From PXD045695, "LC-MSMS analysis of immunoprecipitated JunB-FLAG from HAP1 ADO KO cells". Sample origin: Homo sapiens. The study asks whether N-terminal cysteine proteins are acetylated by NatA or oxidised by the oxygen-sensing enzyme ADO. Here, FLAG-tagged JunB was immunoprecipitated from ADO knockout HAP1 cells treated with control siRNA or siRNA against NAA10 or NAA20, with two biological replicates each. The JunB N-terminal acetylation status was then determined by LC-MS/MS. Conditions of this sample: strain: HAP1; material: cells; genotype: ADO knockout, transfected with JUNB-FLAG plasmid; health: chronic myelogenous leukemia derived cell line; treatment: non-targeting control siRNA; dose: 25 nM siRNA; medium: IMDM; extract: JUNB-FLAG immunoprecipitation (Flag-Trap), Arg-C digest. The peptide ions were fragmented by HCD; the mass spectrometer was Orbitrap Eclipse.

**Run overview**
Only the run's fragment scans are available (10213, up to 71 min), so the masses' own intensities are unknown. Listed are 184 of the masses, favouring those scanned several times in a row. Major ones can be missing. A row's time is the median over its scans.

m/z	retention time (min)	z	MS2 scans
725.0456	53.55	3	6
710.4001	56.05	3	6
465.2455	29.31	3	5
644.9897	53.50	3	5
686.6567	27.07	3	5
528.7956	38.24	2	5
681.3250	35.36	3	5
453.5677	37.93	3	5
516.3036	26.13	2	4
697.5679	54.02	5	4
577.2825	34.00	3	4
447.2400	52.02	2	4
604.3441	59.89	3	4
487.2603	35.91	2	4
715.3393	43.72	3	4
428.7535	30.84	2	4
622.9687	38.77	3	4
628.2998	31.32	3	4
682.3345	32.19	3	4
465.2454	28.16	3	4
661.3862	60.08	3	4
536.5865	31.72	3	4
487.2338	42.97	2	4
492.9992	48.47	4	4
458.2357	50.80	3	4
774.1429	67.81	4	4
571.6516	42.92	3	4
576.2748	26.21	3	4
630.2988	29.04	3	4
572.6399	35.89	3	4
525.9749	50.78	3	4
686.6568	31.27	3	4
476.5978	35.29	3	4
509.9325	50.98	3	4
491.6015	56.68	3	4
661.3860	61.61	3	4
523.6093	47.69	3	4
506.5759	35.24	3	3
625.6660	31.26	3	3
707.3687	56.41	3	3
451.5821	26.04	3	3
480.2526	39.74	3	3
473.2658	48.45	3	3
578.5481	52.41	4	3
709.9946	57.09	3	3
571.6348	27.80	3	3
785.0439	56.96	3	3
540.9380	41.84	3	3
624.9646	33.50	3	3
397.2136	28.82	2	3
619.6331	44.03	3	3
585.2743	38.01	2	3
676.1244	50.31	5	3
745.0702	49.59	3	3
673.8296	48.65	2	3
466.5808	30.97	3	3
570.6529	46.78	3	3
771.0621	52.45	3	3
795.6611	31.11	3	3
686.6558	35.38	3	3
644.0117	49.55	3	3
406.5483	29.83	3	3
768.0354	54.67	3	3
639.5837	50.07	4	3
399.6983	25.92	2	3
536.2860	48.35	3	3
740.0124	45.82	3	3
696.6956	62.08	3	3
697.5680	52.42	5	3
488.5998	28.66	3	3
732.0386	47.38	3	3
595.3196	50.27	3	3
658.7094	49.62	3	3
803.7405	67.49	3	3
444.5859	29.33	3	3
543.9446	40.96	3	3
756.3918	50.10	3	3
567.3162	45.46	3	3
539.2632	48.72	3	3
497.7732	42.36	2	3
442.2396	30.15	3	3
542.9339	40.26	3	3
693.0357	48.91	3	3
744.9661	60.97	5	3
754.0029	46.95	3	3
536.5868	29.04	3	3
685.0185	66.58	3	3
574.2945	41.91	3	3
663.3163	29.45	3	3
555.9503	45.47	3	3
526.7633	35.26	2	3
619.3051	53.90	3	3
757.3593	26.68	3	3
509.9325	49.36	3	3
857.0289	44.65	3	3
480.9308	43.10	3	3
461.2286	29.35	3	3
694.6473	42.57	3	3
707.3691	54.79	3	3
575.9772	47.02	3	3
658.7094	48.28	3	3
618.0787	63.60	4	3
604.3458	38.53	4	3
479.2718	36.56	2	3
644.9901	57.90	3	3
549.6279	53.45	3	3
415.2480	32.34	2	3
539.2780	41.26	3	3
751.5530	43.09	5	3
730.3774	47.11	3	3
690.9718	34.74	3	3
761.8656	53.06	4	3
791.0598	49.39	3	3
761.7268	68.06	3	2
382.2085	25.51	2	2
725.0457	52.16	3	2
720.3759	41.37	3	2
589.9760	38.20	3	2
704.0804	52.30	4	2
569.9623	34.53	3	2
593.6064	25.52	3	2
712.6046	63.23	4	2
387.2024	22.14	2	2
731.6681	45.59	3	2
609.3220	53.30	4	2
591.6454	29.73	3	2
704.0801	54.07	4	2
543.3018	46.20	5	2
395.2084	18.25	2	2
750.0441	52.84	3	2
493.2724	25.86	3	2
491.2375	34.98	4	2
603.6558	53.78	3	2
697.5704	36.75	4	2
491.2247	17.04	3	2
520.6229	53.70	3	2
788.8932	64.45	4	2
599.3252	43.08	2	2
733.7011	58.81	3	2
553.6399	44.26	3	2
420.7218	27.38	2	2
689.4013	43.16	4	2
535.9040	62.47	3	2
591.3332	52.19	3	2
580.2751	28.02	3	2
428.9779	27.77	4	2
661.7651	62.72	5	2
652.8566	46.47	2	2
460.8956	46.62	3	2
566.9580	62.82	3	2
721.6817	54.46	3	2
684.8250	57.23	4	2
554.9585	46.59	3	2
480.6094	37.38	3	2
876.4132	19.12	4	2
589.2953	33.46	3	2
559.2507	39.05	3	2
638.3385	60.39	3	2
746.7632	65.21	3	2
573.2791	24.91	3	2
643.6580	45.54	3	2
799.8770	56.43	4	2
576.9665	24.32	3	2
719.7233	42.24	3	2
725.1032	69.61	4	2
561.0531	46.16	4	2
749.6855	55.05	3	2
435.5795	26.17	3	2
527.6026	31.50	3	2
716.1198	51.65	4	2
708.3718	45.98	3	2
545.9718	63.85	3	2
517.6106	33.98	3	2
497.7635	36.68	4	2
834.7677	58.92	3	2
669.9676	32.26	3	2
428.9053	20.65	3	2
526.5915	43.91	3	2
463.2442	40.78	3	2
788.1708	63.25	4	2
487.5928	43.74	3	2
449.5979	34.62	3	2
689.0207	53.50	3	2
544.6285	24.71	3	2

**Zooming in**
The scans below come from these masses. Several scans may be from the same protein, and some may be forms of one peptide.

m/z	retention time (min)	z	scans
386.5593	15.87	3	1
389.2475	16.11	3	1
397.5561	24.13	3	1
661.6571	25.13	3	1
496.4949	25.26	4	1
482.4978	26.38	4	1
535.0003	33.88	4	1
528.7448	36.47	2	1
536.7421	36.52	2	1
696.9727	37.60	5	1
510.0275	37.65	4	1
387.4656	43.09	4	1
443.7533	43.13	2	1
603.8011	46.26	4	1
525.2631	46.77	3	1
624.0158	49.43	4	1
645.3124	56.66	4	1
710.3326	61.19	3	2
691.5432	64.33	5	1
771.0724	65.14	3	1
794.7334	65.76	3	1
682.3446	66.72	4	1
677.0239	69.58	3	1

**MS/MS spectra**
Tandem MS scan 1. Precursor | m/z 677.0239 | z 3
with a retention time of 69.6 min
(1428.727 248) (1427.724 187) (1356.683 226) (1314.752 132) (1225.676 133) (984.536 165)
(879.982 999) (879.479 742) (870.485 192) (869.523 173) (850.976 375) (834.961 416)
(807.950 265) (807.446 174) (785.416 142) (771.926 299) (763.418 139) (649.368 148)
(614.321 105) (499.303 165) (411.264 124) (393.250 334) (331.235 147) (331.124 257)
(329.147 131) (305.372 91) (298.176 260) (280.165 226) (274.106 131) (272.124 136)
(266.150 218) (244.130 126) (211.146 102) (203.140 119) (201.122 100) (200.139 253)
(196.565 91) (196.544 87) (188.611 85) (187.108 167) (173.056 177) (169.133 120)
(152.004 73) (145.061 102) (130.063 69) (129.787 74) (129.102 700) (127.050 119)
Sequences that fit: {"GDVGSADIQDLEKWLAKIA": "90%"}
Source protein: Signal recognition particle receptor subunit beta (SRPRB, Q9Y5M8)
Matched peaks:
m/z 203.140: y2+ +IA
m/z 331.235: y3+ +K
m/z 1314.752: y11+
m/z 771.926: y13++ +DI
m/z 807.446: y14++ +A
m/z 850.976: y15++ +S
m/z 879.479: y16++ +G
m/z 173.056: b2+ +GD
m/z 272.124: b3+ +V
m/z 329.147: b4+ +G
m/z 649.368: y11-NH3++
m/z 763.418: y13-NH3++
m/z 870.485: y16-H2O++
m/z 145.061: a2+
m/z 244.130: a3+
m/z 274.106: int. SAD
m/z 331.124: int. GSAD
m/z 499.303: int. KWLA
m/z 807.950: y14++ iso1
m/z 879.982: y16++ iso1

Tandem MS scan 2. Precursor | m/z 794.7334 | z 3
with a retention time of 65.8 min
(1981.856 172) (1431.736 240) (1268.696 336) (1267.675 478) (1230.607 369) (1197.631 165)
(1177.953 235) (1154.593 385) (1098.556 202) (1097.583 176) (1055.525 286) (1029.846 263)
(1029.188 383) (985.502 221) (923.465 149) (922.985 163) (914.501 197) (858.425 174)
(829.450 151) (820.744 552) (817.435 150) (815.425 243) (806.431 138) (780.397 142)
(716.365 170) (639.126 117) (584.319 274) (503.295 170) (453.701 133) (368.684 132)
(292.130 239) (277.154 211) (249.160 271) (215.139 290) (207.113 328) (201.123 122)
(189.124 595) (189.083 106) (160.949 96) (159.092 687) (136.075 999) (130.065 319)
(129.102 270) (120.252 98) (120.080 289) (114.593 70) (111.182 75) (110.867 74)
Sequences that fit: {"SFVGLGPRDPAGIYQAQSWYLG": "90%"}
Source protein: Nuclear factor 1 C-type (NFIC, P08651)
Matched peaks:
m/z 189.124: y2+ +LG
m/z 1097.583: b11+
m/z 1154.593: b12+ +G
m/z 1267.675: b13+ +I
m/z 815.425: b16++ +YQA
m/z 922.985: b18++ +QS
m/z 806.431: b16-H2O++
m/z 207.113: a2+
m/z 120.080: F immonium
m/z 136.075: Y immonium
m/z 159.092: W immonium

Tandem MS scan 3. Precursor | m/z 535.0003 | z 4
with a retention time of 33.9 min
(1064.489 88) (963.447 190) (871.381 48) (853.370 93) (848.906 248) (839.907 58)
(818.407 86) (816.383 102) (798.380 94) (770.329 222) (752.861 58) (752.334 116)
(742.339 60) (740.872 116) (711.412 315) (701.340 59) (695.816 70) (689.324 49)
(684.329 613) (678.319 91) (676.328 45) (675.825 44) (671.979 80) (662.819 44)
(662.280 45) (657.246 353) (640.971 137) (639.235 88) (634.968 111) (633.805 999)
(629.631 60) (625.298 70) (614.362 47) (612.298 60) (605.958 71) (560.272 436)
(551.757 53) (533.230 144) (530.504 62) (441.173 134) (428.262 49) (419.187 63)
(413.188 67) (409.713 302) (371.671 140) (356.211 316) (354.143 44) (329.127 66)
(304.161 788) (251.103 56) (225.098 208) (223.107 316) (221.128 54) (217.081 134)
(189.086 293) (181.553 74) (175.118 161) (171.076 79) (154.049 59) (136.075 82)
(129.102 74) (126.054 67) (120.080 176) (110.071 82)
Sequences that fit: {"SESHTDLTFSRELTNDER": "99%"}
Source protein: NF-kappa-B-repressing factor (NKRF, O15226)
Matched peaks:
m/z 175.118: y1+ +R
m/z 304.161: y2+ +E
m/z 419.187: y3+ +D
m/z 533.230: y4+ +N
m/z 560.272: y9++
m/z 633.805: y10++ +F
m/z 684.329: y11++ +T
m/z 740.872: y12++ +L
m/z 798.380: y13++ +D
m/z 848.906: y14++ +T
m/z 640.971: y16+++ +SH
m/z 217.081: b2+ +SE
m/z 441.173: b4+ +SH
m/z 657.246: b6+ +TD
m/z 329.127: b6++
m/z 770.329: b7+ +L
m/z 871.381: b8+ +T
m/z 695.816: b12++
m/z 551.757: y9-NH3++
m/z 625.298: y10-NH3++
m/z 839.907: y14-H2O++
m/z 639.235: b6-H2O+
m/z 853.370: b8-H2O+
m/z 189.086: a2+
m/z 742.339: a7+
m/z 225.098: int. SH
m/z 354.143: int. ESH
m/z 110.071: H immonium
m/z 120.080: F immonium

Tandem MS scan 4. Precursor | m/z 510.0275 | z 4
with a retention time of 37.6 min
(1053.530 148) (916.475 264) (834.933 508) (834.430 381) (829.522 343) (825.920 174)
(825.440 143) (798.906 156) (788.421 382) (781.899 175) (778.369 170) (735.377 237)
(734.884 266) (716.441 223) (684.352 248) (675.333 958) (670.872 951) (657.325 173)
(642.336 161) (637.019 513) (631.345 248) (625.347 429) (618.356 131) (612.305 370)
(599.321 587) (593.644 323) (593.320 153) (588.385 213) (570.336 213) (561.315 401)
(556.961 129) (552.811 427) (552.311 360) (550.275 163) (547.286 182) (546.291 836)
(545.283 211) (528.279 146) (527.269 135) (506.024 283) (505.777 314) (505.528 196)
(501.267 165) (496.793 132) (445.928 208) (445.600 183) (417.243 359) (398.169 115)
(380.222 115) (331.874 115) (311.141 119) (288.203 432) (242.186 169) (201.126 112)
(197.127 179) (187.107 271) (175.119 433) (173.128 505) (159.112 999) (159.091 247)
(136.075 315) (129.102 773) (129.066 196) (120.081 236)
Sequences that fit: {"GALKAQTWKHQLEEELR": "99%"}
Source protein: Targeting protein for Xklp2 (TPX2, Q9ULW0)
Matched peaks:
m/z 175.119: y1+ +R
m/z 288.203: y2+ +L
m/z 417.243: y3+ +E
m/z 546.291: y4+ +E
m/z 675.333: y5+ +E
m/z 788.421: y6+ +L
m/z 916.475: y7+ +Q
m/z 1053.530: y8+ +H
m/z 527.269: y8++
m/z 684.352: y10++ +WK
m/z 734.884: y11++ +T
m/z 798.906: y12++ +Q
m/z 834.430: y13++ +A
m/z 599.321: y14+++ +K
m/z 637.019: y15+++ +L
m/z 129.066: b2+ +GA
m/z 561.315: b10++
m/z 625.347: b11++ +Q
m/z 528.279: y4-H2O+
m/z 657.325: y5-H2O+
m/z 825.920: y13-NH3++
m/z 552.311: b6-NH3+
m/z 552.811: b10-NH3++
m/z 505.528: prec-H2O++++
m/z 505.777: prec-NH3++++
m/z 242.186: int. LK
m/z 159.091: W immonium
m/z 506.024: prec-NH3++++ iso1
m/z 834.933: y13++ iso1

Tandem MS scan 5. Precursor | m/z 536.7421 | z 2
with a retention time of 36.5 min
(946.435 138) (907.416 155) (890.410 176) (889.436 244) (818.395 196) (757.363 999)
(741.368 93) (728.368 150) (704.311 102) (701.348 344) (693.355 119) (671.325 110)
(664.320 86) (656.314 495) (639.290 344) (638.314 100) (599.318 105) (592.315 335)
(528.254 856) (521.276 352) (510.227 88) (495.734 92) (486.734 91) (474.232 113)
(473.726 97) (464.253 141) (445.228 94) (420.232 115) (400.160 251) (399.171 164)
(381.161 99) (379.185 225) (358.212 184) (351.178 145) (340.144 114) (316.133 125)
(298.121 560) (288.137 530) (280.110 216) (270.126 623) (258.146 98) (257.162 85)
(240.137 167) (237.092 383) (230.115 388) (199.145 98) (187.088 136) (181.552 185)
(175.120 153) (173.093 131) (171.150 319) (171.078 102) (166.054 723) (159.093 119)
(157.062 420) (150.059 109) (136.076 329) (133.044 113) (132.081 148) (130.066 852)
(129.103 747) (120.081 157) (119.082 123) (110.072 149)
Sequences that fit: {"EWTQKYAM(+15.99)": "99%"}
Source protein: Ubiquitin-conjugating enzyme E2 D2 (UBE2D2, P62837) (or a close relative)
Matched peaks:
m/z 166.054: y1+ +M(+15.99)
m/z 237.092: y2+ +A
m/z 400.160: y3+ +Y
m/z 528.254: y4+ +K
m/z 656.314: y5+ +Q
m/z 757.363: y6+ +T
m/z 379.185: y6++
m/z 316.133: b2+ +EW
m/z 173.093: y2-CH4SO+
m/z 464.253: y4-CH4SO+
m/z 592.315: y5-CH4SO+
m/z 639.290: y5-NH3+
m/z 298.121: b2-H2O+
m/z 399.171: b3-H2O+
m/z 818.395: b6-H2O+
m/z 889.436: b7-H2O+
m/z 890.410: b7-NH3+
m/z 288.137: a2+
m/z 230.115: int. TQ
m/z 257.162: int. QK
m/z 358.212: int. TQK
m/z 420.232: int. QKY
m/z 521.276: int. TQKY
m/z 136.076: Y immonium
m/z 159.093: W immonium

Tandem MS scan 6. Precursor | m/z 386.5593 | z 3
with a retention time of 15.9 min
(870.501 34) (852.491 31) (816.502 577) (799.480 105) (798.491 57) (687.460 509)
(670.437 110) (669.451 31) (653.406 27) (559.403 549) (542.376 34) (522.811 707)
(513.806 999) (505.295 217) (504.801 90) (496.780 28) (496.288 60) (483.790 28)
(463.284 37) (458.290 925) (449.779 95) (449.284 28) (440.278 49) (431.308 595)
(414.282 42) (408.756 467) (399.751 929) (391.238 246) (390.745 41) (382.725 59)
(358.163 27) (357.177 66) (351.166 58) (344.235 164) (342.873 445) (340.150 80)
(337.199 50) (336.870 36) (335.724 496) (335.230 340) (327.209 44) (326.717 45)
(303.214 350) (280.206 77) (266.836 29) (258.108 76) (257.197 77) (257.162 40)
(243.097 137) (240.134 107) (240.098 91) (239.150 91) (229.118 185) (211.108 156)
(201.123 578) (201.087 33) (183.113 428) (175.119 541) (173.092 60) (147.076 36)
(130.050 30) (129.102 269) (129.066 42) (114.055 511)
Sequences that fit: {"(+42.01)-AEVEQKKKR": "99%"}
Source protein: Small ribosomal subunit protein uS19 (RPS15, P62841)
Matched peaks:
m/z 175.119: y1+ +R
m/z 303.214: y2+ +K
m/z 431.308: y3+ +K
m/z 559.403: y4+ +K
m/z 280.206: y4++
m/z 687.460: y5+ +Q
m/z 344.235: y5++
m/z 816.502: y6+ +E
m/z 408.756: y6++
m/z 458.290: y7++ +V
m/z 522.811: y8++ +E
m/z 114.055: b1+ +(+42.01)-A
m/z 243.097: b2+ +E
m/z 414.282: y3-NH3+
m/z 542.376: y4-NH3+
m/z 670.437: y5-NH3+
m/z 335.724: y5-NH3++
m/z 798.491: y6-H2O+
m/z 799.480: y6-NH3+
m/z 399.751: y6-H2O++
m/z 449.284: y7-H2O++
m/z 449.779: y7-NH3++
m/z 513.806: y8-H2O++
m/z 201.123: int. EV-CO
m/z 211.108: int. EV-H2O
m/z 229.118: int. EV
m/z 240.098: int. EQ-H2O
m/z 257.162: int. QK
m/z 257.197: int. KK
m/z 258.108: int. EQ
m/z 340.150: int. EVE-H2O
m/z 357.177: int. VEQ
m/z 358.163: int. EVE

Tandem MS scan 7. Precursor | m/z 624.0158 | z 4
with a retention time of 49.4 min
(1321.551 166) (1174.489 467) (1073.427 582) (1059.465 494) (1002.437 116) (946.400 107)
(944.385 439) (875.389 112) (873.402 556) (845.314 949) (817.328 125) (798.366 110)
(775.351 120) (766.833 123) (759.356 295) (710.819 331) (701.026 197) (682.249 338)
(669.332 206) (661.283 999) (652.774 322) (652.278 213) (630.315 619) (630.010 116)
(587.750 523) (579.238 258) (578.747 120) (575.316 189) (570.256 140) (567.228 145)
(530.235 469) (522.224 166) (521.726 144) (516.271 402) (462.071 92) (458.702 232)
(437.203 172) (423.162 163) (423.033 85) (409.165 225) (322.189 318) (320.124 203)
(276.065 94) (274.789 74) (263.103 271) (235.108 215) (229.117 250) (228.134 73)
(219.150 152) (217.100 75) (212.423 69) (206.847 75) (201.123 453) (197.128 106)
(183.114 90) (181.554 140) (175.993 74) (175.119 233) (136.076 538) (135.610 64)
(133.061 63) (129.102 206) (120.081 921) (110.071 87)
Sequences that fit: {"DC(+57.02)KYDYVEVFDGENENGHFR": "99%"}
Source protein: Neuropilin-1 (NRP1, O14786)
Matched peaks:
m/z 175.119: y1+ +R
m/z 322.189: y2+ +F
m/z 516.271: y4+ +GH
m/z 630.315: y5+ +N
m/z 759.356: y6+ +E
m/z 873.402: y7+ +N
m/z 437.203: y7++
m/z 1002.437: y8+ +E
m/z 1059.465: y9+ +G
m/z 530.235: y9++
m/z 1174.489: y10+ +D
m/z 587.750: y10++
m/z 1321.551: y11+ +F
m/z 661.283: y11++
m/z 710.819: y12++ +V
m/z 775.351: y13++ +E
m/z 276.065: b2+ +DC(+57.02)
m/z 567.228: b4+ +KY
m/z 682.249: b5+ +D
m/z 845.314: b6+ +Y
m/z 423.162: b6++
m/z 944.385: b7+ +V
m/z 1073.427: b8+ +E
m/z 521.726: y9-NH3++
m/z 578.747: y10-H2O++
m/z 579.238: y10-NH3++
m/z 652.278: y11-H2O++
m/z 652.774: y11-NH3++
m/z 766.833: y13-NH3++
m/z 201.123: int. VE-CO
m/z 229.117: int. VE
m/z 235.108: int. FD-CO
m/z 263.103: int. FD
m/z 320.124: int. FDG
m/z 570.256: int. KYDY
m/z 110.071: H immonium
m/z 120.081: F immonium
m/z 136.076: Y immonium
m/z 522.224: y9-NH3++ iso1

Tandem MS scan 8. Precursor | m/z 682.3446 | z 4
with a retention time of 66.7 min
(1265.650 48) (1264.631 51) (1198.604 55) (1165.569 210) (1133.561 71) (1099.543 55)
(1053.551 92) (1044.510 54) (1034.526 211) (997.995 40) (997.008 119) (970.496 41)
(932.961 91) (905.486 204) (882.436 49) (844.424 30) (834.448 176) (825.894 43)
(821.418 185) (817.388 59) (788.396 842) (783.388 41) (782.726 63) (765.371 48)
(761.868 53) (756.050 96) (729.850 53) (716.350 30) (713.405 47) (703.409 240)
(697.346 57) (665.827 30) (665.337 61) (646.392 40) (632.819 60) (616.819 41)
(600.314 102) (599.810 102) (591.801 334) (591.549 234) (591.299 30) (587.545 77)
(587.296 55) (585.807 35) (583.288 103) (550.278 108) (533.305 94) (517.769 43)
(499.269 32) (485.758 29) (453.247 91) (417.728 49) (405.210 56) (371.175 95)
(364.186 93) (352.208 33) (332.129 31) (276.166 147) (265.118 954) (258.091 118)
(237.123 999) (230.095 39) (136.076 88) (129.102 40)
Sequences that fit: {"TYVPC(+57.02)LKTLQEEVMEAMGIKETR": "99%"}
Source protein: Large ribosomal subunit protein uL24m (MRPL24, Q96A35)
Matched peaks:
m/z 276.166: y2+ +TR
m/z 405.210: y3+ +E
m/z 533.305: y4+ +K
m/z 646.392: y5+ +I
m/z 703.409: y6+ +G
m/z 352.208: y6++
m/z 834.448: y7+ +M
m/z 417.728: y7++
m/z 905.486: y8+ +A
m/z 453.247: y8++
m/z 1034.526: y9+ +E
m/z 517.769: y9++
m/z 1165.569: y10+ +M
m/z 583.288: y10++
m/z 1264.631: y11+ +V
m/z 632.819: y11++
m/z 697.346: y12++ +E
m/z 761.868: y13++ +E
m/z 825.894: y14++ +Q
m/z 882.436: y15++ +L
m/z 932.961: y16++ +T
m/z 997.008: y17++ +K
m/z 1053.551: y18++ +L
m/z 1133.561: y19++ +C(+57.02)
m/z 756.050: y19+++
m/z 788.396: y20+++ +P
m/z 591.549: y20++++
m/z 821.418: y21+++ +V
m/z 265.118: b2+ +TY
m/z 364.186: b3+ +V
m/z 817.388: y14-NH3++
m/z 237.123: a2+
m/z 230.095: int. PC(+57.02)-CO
m/z 258.091: int. PC(+57.02)
m/z 332.129: int. MEA
m/z 371.175: int. PC(+57.02)L
m/z 499.269: int. PC(+57.02)LK
m/z 600.314: int. PC(+57.02)LKT
m/z 713.405: int. PC(+57.02)LKTL
m/z 136.076: Y immonium
m/z 591.801: y20++++ iso1

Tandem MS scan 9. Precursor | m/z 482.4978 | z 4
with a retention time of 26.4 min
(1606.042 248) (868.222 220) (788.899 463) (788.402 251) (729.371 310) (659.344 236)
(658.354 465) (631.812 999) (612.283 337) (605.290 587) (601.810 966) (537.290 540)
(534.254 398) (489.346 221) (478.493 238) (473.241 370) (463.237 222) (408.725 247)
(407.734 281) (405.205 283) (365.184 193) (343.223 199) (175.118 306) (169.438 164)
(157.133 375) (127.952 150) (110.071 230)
Sequences that fit: {"HTIEMIEKEQREVER": "99%"}
Source protein: PHD finger protein 3 (PHF3, Q92576)
Matched peaks:
m/z 175.118: y1+ +R
m/z 408.725: y6++
m/z 473.241: y7++ +E
m/z 537.290: y8++ +K
m/z 601.810: y9++ +E
m/z 658.354: y10++ +I
m/z 788.402: y12++ +EM
m/z 612.283: b5+
m/z 463.237: b4-H2O+
m/z 110.071: H immonium
m/z 788.899: y12++ iso1

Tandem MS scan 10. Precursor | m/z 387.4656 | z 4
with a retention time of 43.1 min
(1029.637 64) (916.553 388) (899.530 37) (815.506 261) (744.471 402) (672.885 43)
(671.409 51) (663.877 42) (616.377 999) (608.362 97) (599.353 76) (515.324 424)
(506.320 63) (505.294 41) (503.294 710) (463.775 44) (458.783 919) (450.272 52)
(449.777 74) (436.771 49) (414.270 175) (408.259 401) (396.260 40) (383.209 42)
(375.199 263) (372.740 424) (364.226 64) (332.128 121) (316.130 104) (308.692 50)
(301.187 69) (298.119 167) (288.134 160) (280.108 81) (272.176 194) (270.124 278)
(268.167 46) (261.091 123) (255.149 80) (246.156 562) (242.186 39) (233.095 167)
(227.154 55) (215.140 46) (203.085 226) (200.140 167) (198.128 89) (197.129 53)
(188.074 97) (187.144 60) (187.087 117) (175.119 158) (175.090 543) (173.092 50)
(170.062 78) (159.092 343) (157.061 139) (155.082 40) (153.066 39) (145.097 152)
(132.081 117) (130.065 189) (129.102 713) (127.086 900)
Sequences that fit: {"AMEWITAKLKEAR": "99%"}
Source protein: ATP-dependent 6-phosphofructokinase, platelet type (PFKP, Q01813)
Matched peaks:
m/z 175.119: y1+ +R
m/z 246.156: y2+ +A
m/z 375.199: y3+ +E
m/z 503.294: y4+ +K
m/z 616.377: y5+ +L
m/z 308.692: y5++
m/z 744.471: y6+ +K
m/z 372.740: y6++
m/z 815.506: y7+ +A
m/z 408.259: y7++
m/z 916.553: y8+ +T
m/z 458.783: y8++
m/z 1029.637: y9+ +I
m/z 515.324: y9++
m/z 608.362: y10++ +W
m/z 672.885: y11++ +E
m/z 203.085: b2+ +AM
m/z 332.128: b3+ +E
m/z 599.353: y5-NH3+
m/z 364.226: y6-NH3++
m/z 899.530: y8-NH3+
m/z 449.777: y8-H2O++
m/z 450.272: y8-NH3++
m/z 506.320: y9-H2O++
m/z 663.877: y11-H2O++
m/z 175.090: a2+
m/z 383.209: prec-NH3++++
m/z 145.097: int. TA-CO
m/z 155.082: int. TA-H2O
m/z 173.092: int. TA
m/z 187.144: int. IT-CO
m/z 197.129: int. IT-H2O
m/z 200.140: int. AK
m/z 215.140: int. IT
m/z 233.095: int. ME-CO
m/z 242.186: int. KL
m/z 261.091: int. ME
m/z 288.134: int. EW-CO
m/z 298.119: int. EW-H2O
m/z 301.187: int. TAK
m/z 316.130: int. EW
m/z 414.270: int. ITAK
m/z 159.092: W immonium

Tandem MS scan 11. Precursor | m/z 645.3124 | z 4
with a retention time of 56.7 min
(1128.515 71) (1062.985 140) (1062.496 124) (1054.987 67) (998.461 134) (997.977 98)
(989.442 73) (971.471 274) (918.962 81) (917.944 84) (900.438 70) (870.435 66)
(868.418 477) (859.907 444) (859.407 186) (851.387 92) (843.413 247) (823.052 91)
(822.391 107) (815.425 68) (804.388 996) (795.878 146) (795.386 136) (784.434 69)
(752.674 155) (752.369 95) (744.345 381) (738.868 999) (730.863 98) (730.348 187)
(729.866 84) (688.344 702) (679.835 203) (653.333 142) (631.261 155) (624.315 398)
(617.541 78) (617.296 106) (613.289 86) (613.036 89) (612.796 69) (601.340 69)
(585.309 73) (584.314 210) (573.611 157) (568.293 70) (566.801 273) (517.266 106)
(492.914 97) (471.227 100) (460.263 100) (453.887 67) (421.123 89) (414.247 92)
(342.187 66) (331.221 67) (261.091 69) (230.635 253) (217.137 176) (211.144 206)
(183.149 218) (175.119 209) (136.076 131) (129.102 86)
Sequences that fit: {"LPLMEC(+57.02)VQMTQDVQKAMDERR": "99%"}
Source protein: ATP-dependent 6-phosphofructokinase, platelet type (PFKP, Q01813)
Matched peaks:
m/z 175.119: y1+ +R
m/z 331.221: y2+ +R
m/z 460.263: y3+ +E
m/z 230.635: y3++
m/z 517.266: y8++
m/z 566.801: y9++ +V
m/z 624.315: y10++ +D
m/z 688.344: y11++ +Q
m/z 738.868: y12++ +T
m/z 492.914: y12+++
m/z 804.388: y13++ +M
m/z 868.418: y14++ +Q
m/z 917.944: y15++ +V
m/z 997.977: y16++ +C(+57.02)
m/z 1062.496: y17++ +E
m/z 822.391: y20+++ +PLM
m/z 211.144: b2+ +LP
m/z 584.314: b5+ +LME
m/z 744.345: b6+ +C(+57.02)
m/z 843.413: b7+ +V
m/z 971.471: b8+ +Q
m/z 679.835: y11-NH3++
m/z 729.866: y12-H2O++
m/z 730.348: y12-NH3++
m/z 795.386: y13-H2O++
m/z 795.878: y13-NH3++
m/z 859.407: y14-H2O++
m/z 859.907: y14-NH3++
m/z 183.149: a2+
m/z 261.091: int. ME
m/z 342.187: int. PLM
m/z 421.123: int. MEC(+57.02)
m/z 471.227: int. PLME
m/z 631.261: int. PLMEC(+57.02)

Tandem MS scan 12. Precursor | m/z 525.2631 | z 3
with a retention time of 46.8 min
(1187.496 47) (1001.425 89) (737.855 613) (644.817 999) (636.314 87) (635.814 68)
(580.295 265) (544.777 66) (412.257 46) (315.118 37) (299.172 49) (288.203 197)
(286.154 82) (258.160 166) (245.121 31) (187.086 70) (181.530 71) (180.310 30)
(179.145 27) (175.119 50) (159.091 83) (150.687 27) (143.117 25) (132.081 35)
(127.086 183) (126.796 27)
Sequences that fit: {"VWEAWREEAELR": "99%"}
Source protein: Threonine--tRNA ligase, mitochondrial (TARS2, Q9BW92)
Matched peaks:
m/z 175.119: y1+ +R
m/z 288.203: y2+ +L
m/z 544.777: y8++
m/z 580.295: y9++ +A
m/z 644.817: y10++ +E
m/z 737.855: y11++ +W
m/z 286.154: b2+ +VW
m/z 635.814: y10-H2O++
m/z 258.160: a2+
m/z 159.091: W immonium
m/z 636.314: y10-H2O++ iso1

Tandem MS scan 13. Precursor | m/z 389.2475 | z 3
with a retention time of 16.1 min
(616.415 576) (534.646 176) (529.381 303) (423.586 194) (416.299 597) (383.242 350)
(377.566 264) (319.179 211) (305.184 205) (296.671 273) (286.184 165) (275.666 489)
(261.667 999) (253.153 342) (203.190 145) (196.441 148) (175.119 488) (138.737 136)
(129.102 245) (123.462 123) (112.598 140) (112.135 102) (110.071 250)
Sequences that fit: {"RKQHSLLKR": "99%"}
Source protein: Small ribosomal subunit protein uS19 (RPS15, P62841)
Matched peaks:
m/z 175.119: y1+ +R
m/z 416.299: y3+ +LK
m/z 529.381: y4+ +L
m/z 616.415: y5+ +S
m/z 275.666: b4++
m/z 319.179: b5++ +S
m/z 286.184: y2-NH3+
m/z 383.242: prec-H2O+++
m/z 110.071: H immonium

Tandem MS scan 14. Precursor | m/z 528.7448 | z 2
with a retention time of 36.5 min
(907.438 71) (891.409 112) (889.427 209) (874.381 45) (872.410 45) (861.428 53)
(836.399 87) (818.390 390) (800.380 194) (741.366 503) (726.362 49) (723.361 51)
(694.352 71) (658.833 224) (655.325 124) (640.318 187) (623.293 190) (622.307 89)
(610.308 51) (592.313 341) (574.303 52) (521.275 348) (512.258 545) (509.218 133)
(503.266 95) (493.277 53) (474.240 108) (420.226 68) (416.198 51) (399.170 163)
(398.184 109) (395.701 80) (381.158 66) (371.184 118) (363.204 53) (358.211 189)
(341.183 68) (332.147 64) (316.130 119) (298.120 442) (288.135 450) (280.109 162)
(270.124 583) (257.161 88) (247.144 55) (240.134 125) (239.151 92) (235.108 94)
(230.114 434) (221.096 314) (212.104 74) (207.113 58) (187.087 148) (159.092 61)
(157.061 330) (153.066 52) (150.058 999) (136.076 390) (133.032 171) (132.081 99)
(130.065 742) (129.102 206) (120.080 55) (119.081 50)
Against scan 5, the neutral mass is about 15.99 Da lighter. The peaks in common include that scan's b2+. Shifted by that mass: scan 5's y1+ to 150.058, y2+ to 221.096, y4+ to 512.258, y5+ to 640.318, y6+ to 741.366.
Sequences that fit: {"EWTQKYAM": "99%"}
Source protein: Ubiquitin-conjugating enzyme E2 D2 (UBE2D2, P62837) (or a close relative)
Matched peaks:
m/z 150.058: y1+ +M
m/z 221.096: y2+ +A
m/z 512.258: y4+ +KY
m/z 640.318: y5+ +Q
m/z 741.366: y6+ +T
m/z 371.184: y6++
m/z 316.130: b2+ +EW
m/z 836.399: b6+
m/z 907.438: b7+ +A
m/z 623.293: y5-NH3+
m/z 723.361: y6-H2O+
m/z 298.120: b2-H2O+
m/z 399.170: b3-H2O+
m/z 655.325: b5-H2O+
m/z 818.390: b6-H2O+
m/z 889.427: b7-H2O+
m/z 288.135: a2+
m/z 207.113: int. YA-CO
m/z 212.104: int. TQ-H2O
m/z 230.114: int. TQ
m/z 235.108: int. YA
m/z 257.161: int. QK
m/z 358.211: int. TQK
m/z 363.204: int. KYA
m/z 398.184: int. WTQ-H2O
m/z 416.198: int. WTQ
m/z 420.226: int. QKY
m/z 521.275: int. TQKY
m/z 136.076: Y immonium
m/z 159.092: W immonium

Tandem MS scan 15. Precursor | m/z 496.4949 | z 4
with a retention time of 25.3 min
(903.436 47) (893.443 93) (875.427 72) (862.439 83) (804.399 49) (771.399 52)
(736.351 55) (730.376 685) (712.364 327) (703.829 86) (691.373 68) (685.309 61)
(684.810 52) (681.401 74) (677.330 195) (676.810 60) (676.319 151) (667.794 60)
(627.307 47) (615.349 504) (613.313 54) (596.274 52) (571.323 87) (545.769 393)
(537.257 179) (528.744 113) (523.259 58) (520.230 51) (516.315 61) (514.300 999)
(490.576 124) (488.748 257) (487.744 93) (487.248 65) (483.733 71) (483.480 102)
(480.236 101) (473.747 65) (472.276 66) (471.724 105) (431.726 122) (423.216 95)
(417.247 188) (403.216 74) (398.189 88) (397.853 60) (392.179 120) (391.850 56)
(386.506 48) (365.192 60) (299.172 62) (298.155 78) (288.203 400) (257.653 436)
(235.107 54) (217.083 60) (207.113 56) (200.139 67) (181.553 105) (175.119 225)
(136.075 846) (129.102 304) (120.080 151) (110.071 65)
Sequences that fit: {"KAKSFEGNNNYDTPELR": "99%"}
Source protein: Neuropilin-1 (NRP1, O14786)
Matched peaks:
m/z 175.119: y1+ +R
m/z 288.203: y2+ +L
m/z 417.247: y3+ +E
m/z 514.300: y4+ +P
m/z 257.653: y4++
m/z 615.349: y5+ +T
m/z 730.376: y6+ +D
m/z 893.443: y7+ +Y
m/z 200.139: b2+ +KA
m/z 691.373: b6+
m/z 862.439: b8+ +GN
m/z 431.726: b8++
m/z 488.748: b9++ +N
m/z 545.769: b10++ +N
m/z 627.307: b11++ +Y
m/z 684.810: b12++ +D
m/z 299.172: y5-H2O++
m/z 712.364: y6-H2O+
m/z 875.427: y7-H2O+
m/z 423.216: b8-NH3++
m/z 480.236: b9-NH3++
m/z 537.257: b10-NH3++
m/z 207.113: int. SF-CO
m/z 217.083: int. DT
m/z 235.107: int. SF
m/z 120.080: F immonium
m/z 136.075: Y immonium
m/z 685.309: b12++ iso1

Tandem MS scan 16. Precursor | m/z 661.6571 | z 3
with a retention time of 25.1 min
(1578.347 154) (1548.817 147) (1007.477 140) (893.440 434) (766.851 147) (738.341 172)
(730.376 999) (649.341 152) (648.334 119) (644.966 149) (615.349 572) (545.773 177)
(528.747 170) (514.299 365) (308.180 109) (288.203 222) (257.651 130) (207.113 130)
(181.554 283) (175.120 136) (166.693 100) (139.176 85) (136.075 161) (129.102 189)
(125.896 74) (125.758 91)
The same neutral mass as scan 15, in a different charge state and at about the same time. Recurring here: that scan's b10++, y1+, y2+, y4+, y4++, y5+, y6+ and y7+.
Sequences that fit: {"KAKSFEGNNNYDTPELR": "90%"}
Source protein: Neuropilin-1 (NRP1, O14786)
Matched peaks:
m/z 175.120: y1+ +R
m/z 288.203: y2+ +L
m/z 514.299: y4+ +PE
m/z 257.651: y4++
m/z 615.349: y5+ +T
m/z 308.180: y5++
m/z 730.376: y6+ +D
m/z 893.440: y7+ +Y
m/z 1007.477: y8+ +N
m/z 545.773: b10++
m/z 136.075: Y immonium

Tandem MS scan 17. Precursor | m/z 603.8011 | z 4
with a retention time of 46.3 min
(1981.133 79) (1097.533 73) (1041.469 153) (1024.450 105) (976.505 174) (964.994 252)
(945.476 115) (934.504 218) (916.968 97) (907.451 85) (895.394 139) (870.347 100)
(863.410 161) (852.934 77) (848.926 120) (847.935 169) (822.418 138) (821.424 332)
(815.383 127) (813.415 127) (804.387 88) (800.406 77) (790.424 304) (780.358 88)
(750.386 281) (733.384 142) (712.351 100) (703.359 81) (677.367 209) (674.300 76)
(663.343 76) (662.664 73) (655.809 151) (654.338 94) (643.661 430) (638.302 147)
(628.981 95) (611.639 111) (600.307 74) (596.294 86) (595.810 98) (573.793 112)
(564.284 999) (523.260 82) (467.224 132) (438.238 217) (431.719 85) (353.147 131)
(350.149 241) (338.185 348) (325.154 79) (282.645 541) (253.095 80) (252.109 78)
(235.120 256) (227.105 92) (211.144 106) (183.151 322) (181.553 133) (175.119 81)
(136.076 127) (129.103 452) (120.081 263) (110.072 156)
Sequences that fit: {"EGSPIPHDPEFGSKLASVPEYR": "99%"}
Source protein: Forkhead box protein K1 (FOXK1, P85037)
Matched peaks:
m/z 175.119: y1+ +R
m/z 338.185: y2+ +Y
m/z 467.224: y3+ +E
m/z 564.284: y4+ +P
m/z 282.645: y4++
m/z 663.343: y5+ +V
m/z 750.386: y6+ +S
m/z 821.424: y7+ +A
m/z 934.504: y8+ +L
m/z 677.367: y12++
m/z 790.424: y14++ +PE
m/z 847.935: y15++ +D
m/z 964.994: y17++ +PH
m/z 643.661: y17+++
m/z 804.387: y7-NH3+
m/z 733.384: y13-NH3++
m/z 907.451: y16-H2O++
m/z 353.147: b4-H2O+
m/z 815.383: b8-H2O+
m/z 1041.469: b10-H2O+
m/z 183.151: int. PI-CO
m/z 211.144: int. PI
m/z 227.105: int. PE
m/z 235.120: int. PH
m/z 253.095: int. HD
m/z 350.149: int. PHD
m/z 110.072: H immonium
m/z 120.081: F immonium
m/z 136.076: Y immonium

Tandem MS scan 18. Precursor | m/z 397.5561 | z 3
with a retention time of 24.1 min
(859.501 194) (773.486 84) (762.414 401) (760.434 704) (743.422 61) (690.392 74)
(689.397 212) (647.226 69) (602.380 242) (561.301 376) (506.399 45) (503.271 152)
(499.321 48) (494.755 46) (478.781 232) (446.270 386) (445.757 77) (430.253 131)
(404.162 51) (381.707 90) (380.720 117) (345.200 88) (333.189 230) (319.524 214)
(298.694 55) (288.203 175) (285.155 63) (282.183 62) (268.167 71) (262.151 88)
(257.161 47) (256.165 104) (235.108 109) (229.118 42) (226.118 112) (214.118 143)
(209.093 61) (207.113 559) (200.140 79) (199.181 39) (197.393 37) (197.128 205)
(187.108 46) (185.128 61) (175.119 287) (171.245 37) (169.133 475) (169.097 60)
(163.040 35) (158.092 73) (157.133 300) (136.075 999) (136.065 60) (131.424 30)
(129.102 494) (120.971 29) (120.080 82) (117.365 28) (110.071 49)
Sequences that fit: {"YAPVAKDLASR": "99%"}
Source protein: Succinate dehydrogenase [ubiquinone] flavoprotein subunit, mitochondrial (SDHA, P31040)
Matched peaks:
m/z 175.119: y1+ +R
m/z 262.151: y2+ +S
m/z 333.189: y3+ +A
m/z 446.270: y4+ +L
m/z 561.301: y5+ +D
m/z 689.397: y6+ +K
m/z 345.200: y6++
m/z 760.434: y7+ +A
m/z 380.720: y7++
m/z 859.501: y8+ +V
m/z 430.253: y8++
m/z 478.781: y9++ +P
m/z 319.524: y9+++
m/z 235.108: b2+ +YA
m/z 158.092: y1-NH3+
m/z 207.113: a2+
m/z 157.133: int. LA-CO
m/z 169.097: int. AP
m/z 169.133: int. PV-CO
m/z 185.128: int. LA
m/z 197.128: int. PV
m/z 200.140: int. AK
m/z 229.118: int. DL
m/z 268.167: int. APV
m/z 136.075: Y immonium

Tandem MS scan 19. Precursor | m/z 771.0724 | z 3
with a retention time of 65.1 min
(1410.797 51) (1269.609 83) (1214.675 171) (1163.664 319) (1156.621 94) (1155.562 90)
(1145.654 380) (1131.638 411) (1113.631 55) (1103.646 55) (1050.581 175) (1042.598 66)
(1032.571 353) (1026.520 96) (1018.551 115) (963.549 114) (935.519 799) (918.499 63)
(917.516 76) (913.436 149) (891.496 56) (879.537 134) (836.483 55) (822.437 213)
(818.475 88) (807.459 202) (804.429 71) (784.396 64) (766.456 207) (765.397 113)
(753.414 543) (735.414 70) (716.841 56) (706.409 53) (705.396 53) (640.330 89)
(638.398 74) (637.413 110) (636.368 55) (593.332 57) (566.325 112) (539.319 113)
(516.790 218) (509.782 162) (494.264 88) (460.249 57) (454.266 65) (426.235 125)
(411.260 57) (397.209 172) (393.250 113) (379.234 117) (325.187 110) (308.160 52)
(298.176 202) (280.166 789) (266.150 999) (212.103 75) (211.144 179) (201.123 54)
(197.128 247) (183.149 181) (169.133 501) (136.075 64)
Sequences that fit: {"RLQEQEELENYIEHVLLR": "90%"}
Source protein: Neurosecretory protein VGF (VGF, O15240)
Matched peaks:
m/z 637.413: y5+
m/z 766.456: y6+ +E
m/z 879.537: y7+ +I
m/z 1042.598: y8+ +Y
m/z 784.396: b6+
m/z 913.436: b7+ +E
m/z 1026.520: b8+ +L
m/z 1155.562: b9+ +E
m/z 1269.609: b10+ +N
m/z 716.841: b11++ +Y
m/z 765.397: prec-NH3+++
m/z 136.075: Y immonium

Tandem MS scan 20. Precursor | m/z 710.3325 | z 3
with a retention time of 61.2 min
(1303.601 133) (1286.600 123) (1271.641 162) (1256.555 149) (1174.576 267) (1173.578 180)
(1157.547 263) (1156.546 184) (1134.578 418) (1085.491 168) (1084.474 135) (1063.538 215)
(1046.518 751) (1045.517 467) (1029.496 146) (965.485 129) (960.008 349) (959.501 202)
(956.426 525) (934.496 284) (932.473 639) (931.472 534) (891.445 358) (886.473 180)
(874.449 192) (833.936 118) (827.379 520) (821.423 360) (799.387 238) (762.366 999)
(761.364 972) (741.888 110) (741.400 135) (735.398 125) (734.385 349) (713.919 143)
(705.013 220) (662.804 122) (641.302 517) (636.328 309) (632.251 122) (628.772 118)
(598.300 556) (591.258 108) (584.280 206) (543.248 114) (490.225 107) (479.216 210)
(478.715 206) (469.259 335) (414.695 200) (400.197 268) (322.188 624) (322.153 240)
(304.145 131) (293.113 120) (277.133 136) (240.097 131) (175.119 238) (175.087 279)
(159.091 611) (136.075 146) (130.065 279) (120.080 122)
Sequences that fit: unknown

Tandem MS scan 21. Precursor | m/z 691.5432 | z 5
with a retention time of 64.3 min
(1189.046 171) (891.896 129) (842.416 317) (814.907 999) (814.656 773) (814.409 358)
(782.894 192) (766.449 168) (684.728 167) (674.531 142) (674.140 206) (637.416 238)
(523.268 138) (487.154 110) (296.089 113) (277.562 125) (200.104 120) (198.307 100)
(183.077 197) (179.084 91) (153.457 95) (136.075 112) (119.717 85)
Sequences that fit: {"AQEEAEAEERRLQEQEELENYIEHVLLR": "60%"}
Source protein: Neurosecretory protein VGF (VGF, O15240), if the peptide is right
Matched peaks:
m/z 637.416: y5+
m/z 766.449: y6+ +E
m/z 200.104: b2+ +AQ
m/z 183.077: b2-NH3+
m/z 136.075: Y immonium

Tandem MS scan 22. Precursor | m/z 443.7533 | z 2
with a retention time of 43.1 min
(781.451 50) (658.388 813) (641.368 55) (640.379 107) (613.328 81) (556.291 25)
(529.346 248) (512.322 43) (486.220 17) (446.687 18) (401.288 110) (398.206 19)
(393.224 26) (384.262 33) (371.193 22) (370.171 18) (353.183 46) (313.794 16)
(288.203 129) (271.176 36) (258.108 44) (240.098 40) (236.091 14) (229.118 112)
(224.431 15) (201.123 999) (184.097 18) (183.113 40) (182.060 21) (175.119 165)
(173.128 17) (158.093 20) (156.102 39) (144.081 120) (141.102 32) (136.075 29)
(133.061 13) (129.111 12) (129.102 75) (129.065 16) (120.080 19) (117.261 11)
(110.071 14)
Sequences that fit: {"DIEQIIR": "99%"}
Source protein: NF-kappa-B-repressing factor (NKRF, O15226)
Matched peaks:
m/z 175.119: y1+ +R
m/z 288.203: y2+ +I
m/z 401.288: y3+ +I
m/z 529.346: y4+ +Q
m/z 658.388: y5+ +E
m/z 229.118: b2+ +DI
m/z 486.220: b4+ +EQ
m/z 158.093: y1-NH3+
m/z 271.176: y2-NH3+
m/z 384.262: y3-NH3+
m/z 512.322: y4-NH3+
m/z 640.379: y5-H2O+
m/z 641.368: y5-NH3+
m/z 201.123: a2+
m/z 240.098: int. EQ-H2O
m/z 258.108: int. EQ
m/z 353.183: int. IEQ-H2O
m/z 371.193: int. IEQ

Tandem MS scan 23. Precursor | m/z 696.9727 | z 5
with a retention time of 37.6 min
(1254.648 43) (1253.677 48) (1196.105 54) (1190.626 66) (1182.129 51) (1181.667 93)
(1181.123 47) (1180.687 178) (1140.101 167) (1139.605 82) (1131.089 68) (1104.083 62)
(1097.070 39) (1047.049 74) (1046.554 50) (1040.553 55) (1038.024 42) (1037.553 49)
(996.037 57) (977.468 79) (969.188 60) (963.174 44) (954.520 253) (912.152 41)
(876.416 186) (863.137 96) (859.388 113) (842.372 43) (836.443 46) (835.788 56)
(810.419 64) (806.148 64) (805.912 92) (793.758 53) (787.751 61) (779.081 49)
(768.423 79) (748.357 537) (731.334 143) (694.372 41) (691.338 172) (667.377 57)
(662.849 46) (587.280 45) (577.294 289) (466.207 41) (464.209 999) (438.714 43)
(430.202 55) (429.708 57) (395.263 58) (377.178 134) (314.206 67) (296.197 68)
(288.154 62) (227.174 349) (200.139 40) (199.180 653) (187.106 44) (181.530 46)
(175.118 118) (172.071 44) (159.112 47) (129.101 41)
Sequences that fit: {"IISVTPVKNIDPVKNKEINSDQATQGNISSDR": "90%"}
Source protein: Sister chromatid cohesion protein PDS5 homolog A (PDS5A, Q29RF7)
Matched peaks:
m/z 175.118: y1+ +R
m/z 377.178: y3+ +SD
m/z 464.209: y4+ +S
m/z 577.294: y5+ +I
m/z 691.338: y6+ +N
m/z 748.357: y7+ +G
m/z 876.416: y8+ +Q
m/z 438.714: y8++
m/z 977.468: y9+ +T
m/z 227.174: b2+ +II
m/z 314.206: b3+ +S
m/z 1180.687: b11+
m/z 731.334: y7-NH3+
m/z 859.388: y8-NH3+
m/z 429.708: y8-H2O++
m/z 430.202: y8-NH3++
m/z 296.197: b3-H2O+
m/z 395.263: b4-H2O+
m/z 199.180: a2+
m/z 159.112: int. SV-CO
m/z 172.071: int. GN
m/z 187.106: int. SV
m/z 288.154: int. SVT
m/z 667.377: int. PVKNID

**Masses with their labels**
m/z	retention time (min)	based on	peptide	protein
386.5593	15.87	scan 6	(+42.01)-AEVEQKKKR	RPS15
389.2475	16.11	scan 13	RKQHSLLKR	RPS15
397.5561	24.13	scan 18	YAPVAKDLASR	SDHA
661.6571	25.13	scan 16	KAKSFEGNNNYDTPELR	NRP1
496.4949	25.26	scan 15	KAKSFEGNNNYDTPELR	NRP1
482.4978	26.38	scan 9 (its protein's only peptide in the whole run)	HTIEMIEKEQREVER	PHF3 (rests on one peptide)
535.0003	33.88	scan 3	SESHTDLTFSRELTNDER	NKRF
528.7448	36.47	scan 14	EWTQKYAM	UBE2D2 (or a close relative)
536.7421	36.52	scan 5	EWTQKYAM(+15.99)	UBE2D2 (or a close relative)
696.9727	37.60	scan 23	IISVTPVKNIDPVKNKEINSDQATQGNISSDR	PDS5A
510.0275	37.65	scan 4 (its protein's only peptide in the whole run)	GALKAQTWKHQLEEELR	TPX2 (rests on one peptide)
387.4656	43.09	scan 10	AMEWITAKLKEAR	PFKP
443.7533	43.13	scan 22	DIEQIIR	NKRF
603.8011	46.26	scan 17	EGSPIPHDPEFGSKLASVPEYR	FOXK1
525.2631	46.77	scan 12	VWEAWREEAELR	TARS2
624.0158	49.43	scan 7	DC(+57.02)KYDYVEVFDGENENGHFR	NRP1
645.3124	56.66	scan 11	LPLMEC(+57.02)VQMTQDVQKAMDERR	PFKP
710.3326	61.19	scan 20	unassigned	-
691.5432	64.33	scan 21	AQEEAEAEERRLQEQEELENYIEHVLLR (uncertain)	VGF, if the peptide is right
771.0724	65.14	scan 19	RLQEQEELENYIEHVLLR	VGF
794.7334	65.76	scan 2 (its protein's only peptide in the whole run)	SFVGLGPRDPAGIYQAQSWYLG	NFIC (rests on one peptide)
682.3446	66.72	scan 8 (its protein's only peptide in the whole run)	TYVPC(+57.02)LKTLQEEVMEAMGIKETR	MRPL24 (rests on one peptide)
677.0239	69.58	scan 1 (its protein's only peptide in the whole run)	GDVGSADIQDLEKWLAKIA	SRPRB (rests on one peptide)

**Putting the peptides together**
- Scans 3 and 22: 2 peptides of NF-kappa-B-repressing factor (NKRF, O15226). These scans cover residues 605-611 and 616-633 of its 690 residues.
- Scans 6 and 13: 2 peptides of Small ribosomal subunit protein uS19 (RPS15, P62841). These scans cover residues 2-10 and 51-59 of its 145 residues.
- Scans 7, 15 and 16: 2 peptides of Neuropilin-1 (NRP1, O14786). These scans cover residues 81-100 and 536-552 of its 923 residues.
- Scans 10 and 11: 2 peptides of ATP-dependent 6-phosphofructokinase, platelet type (PFKP, Q01813). These scans cover residues 355-375 and 693-705 of its 784 residues.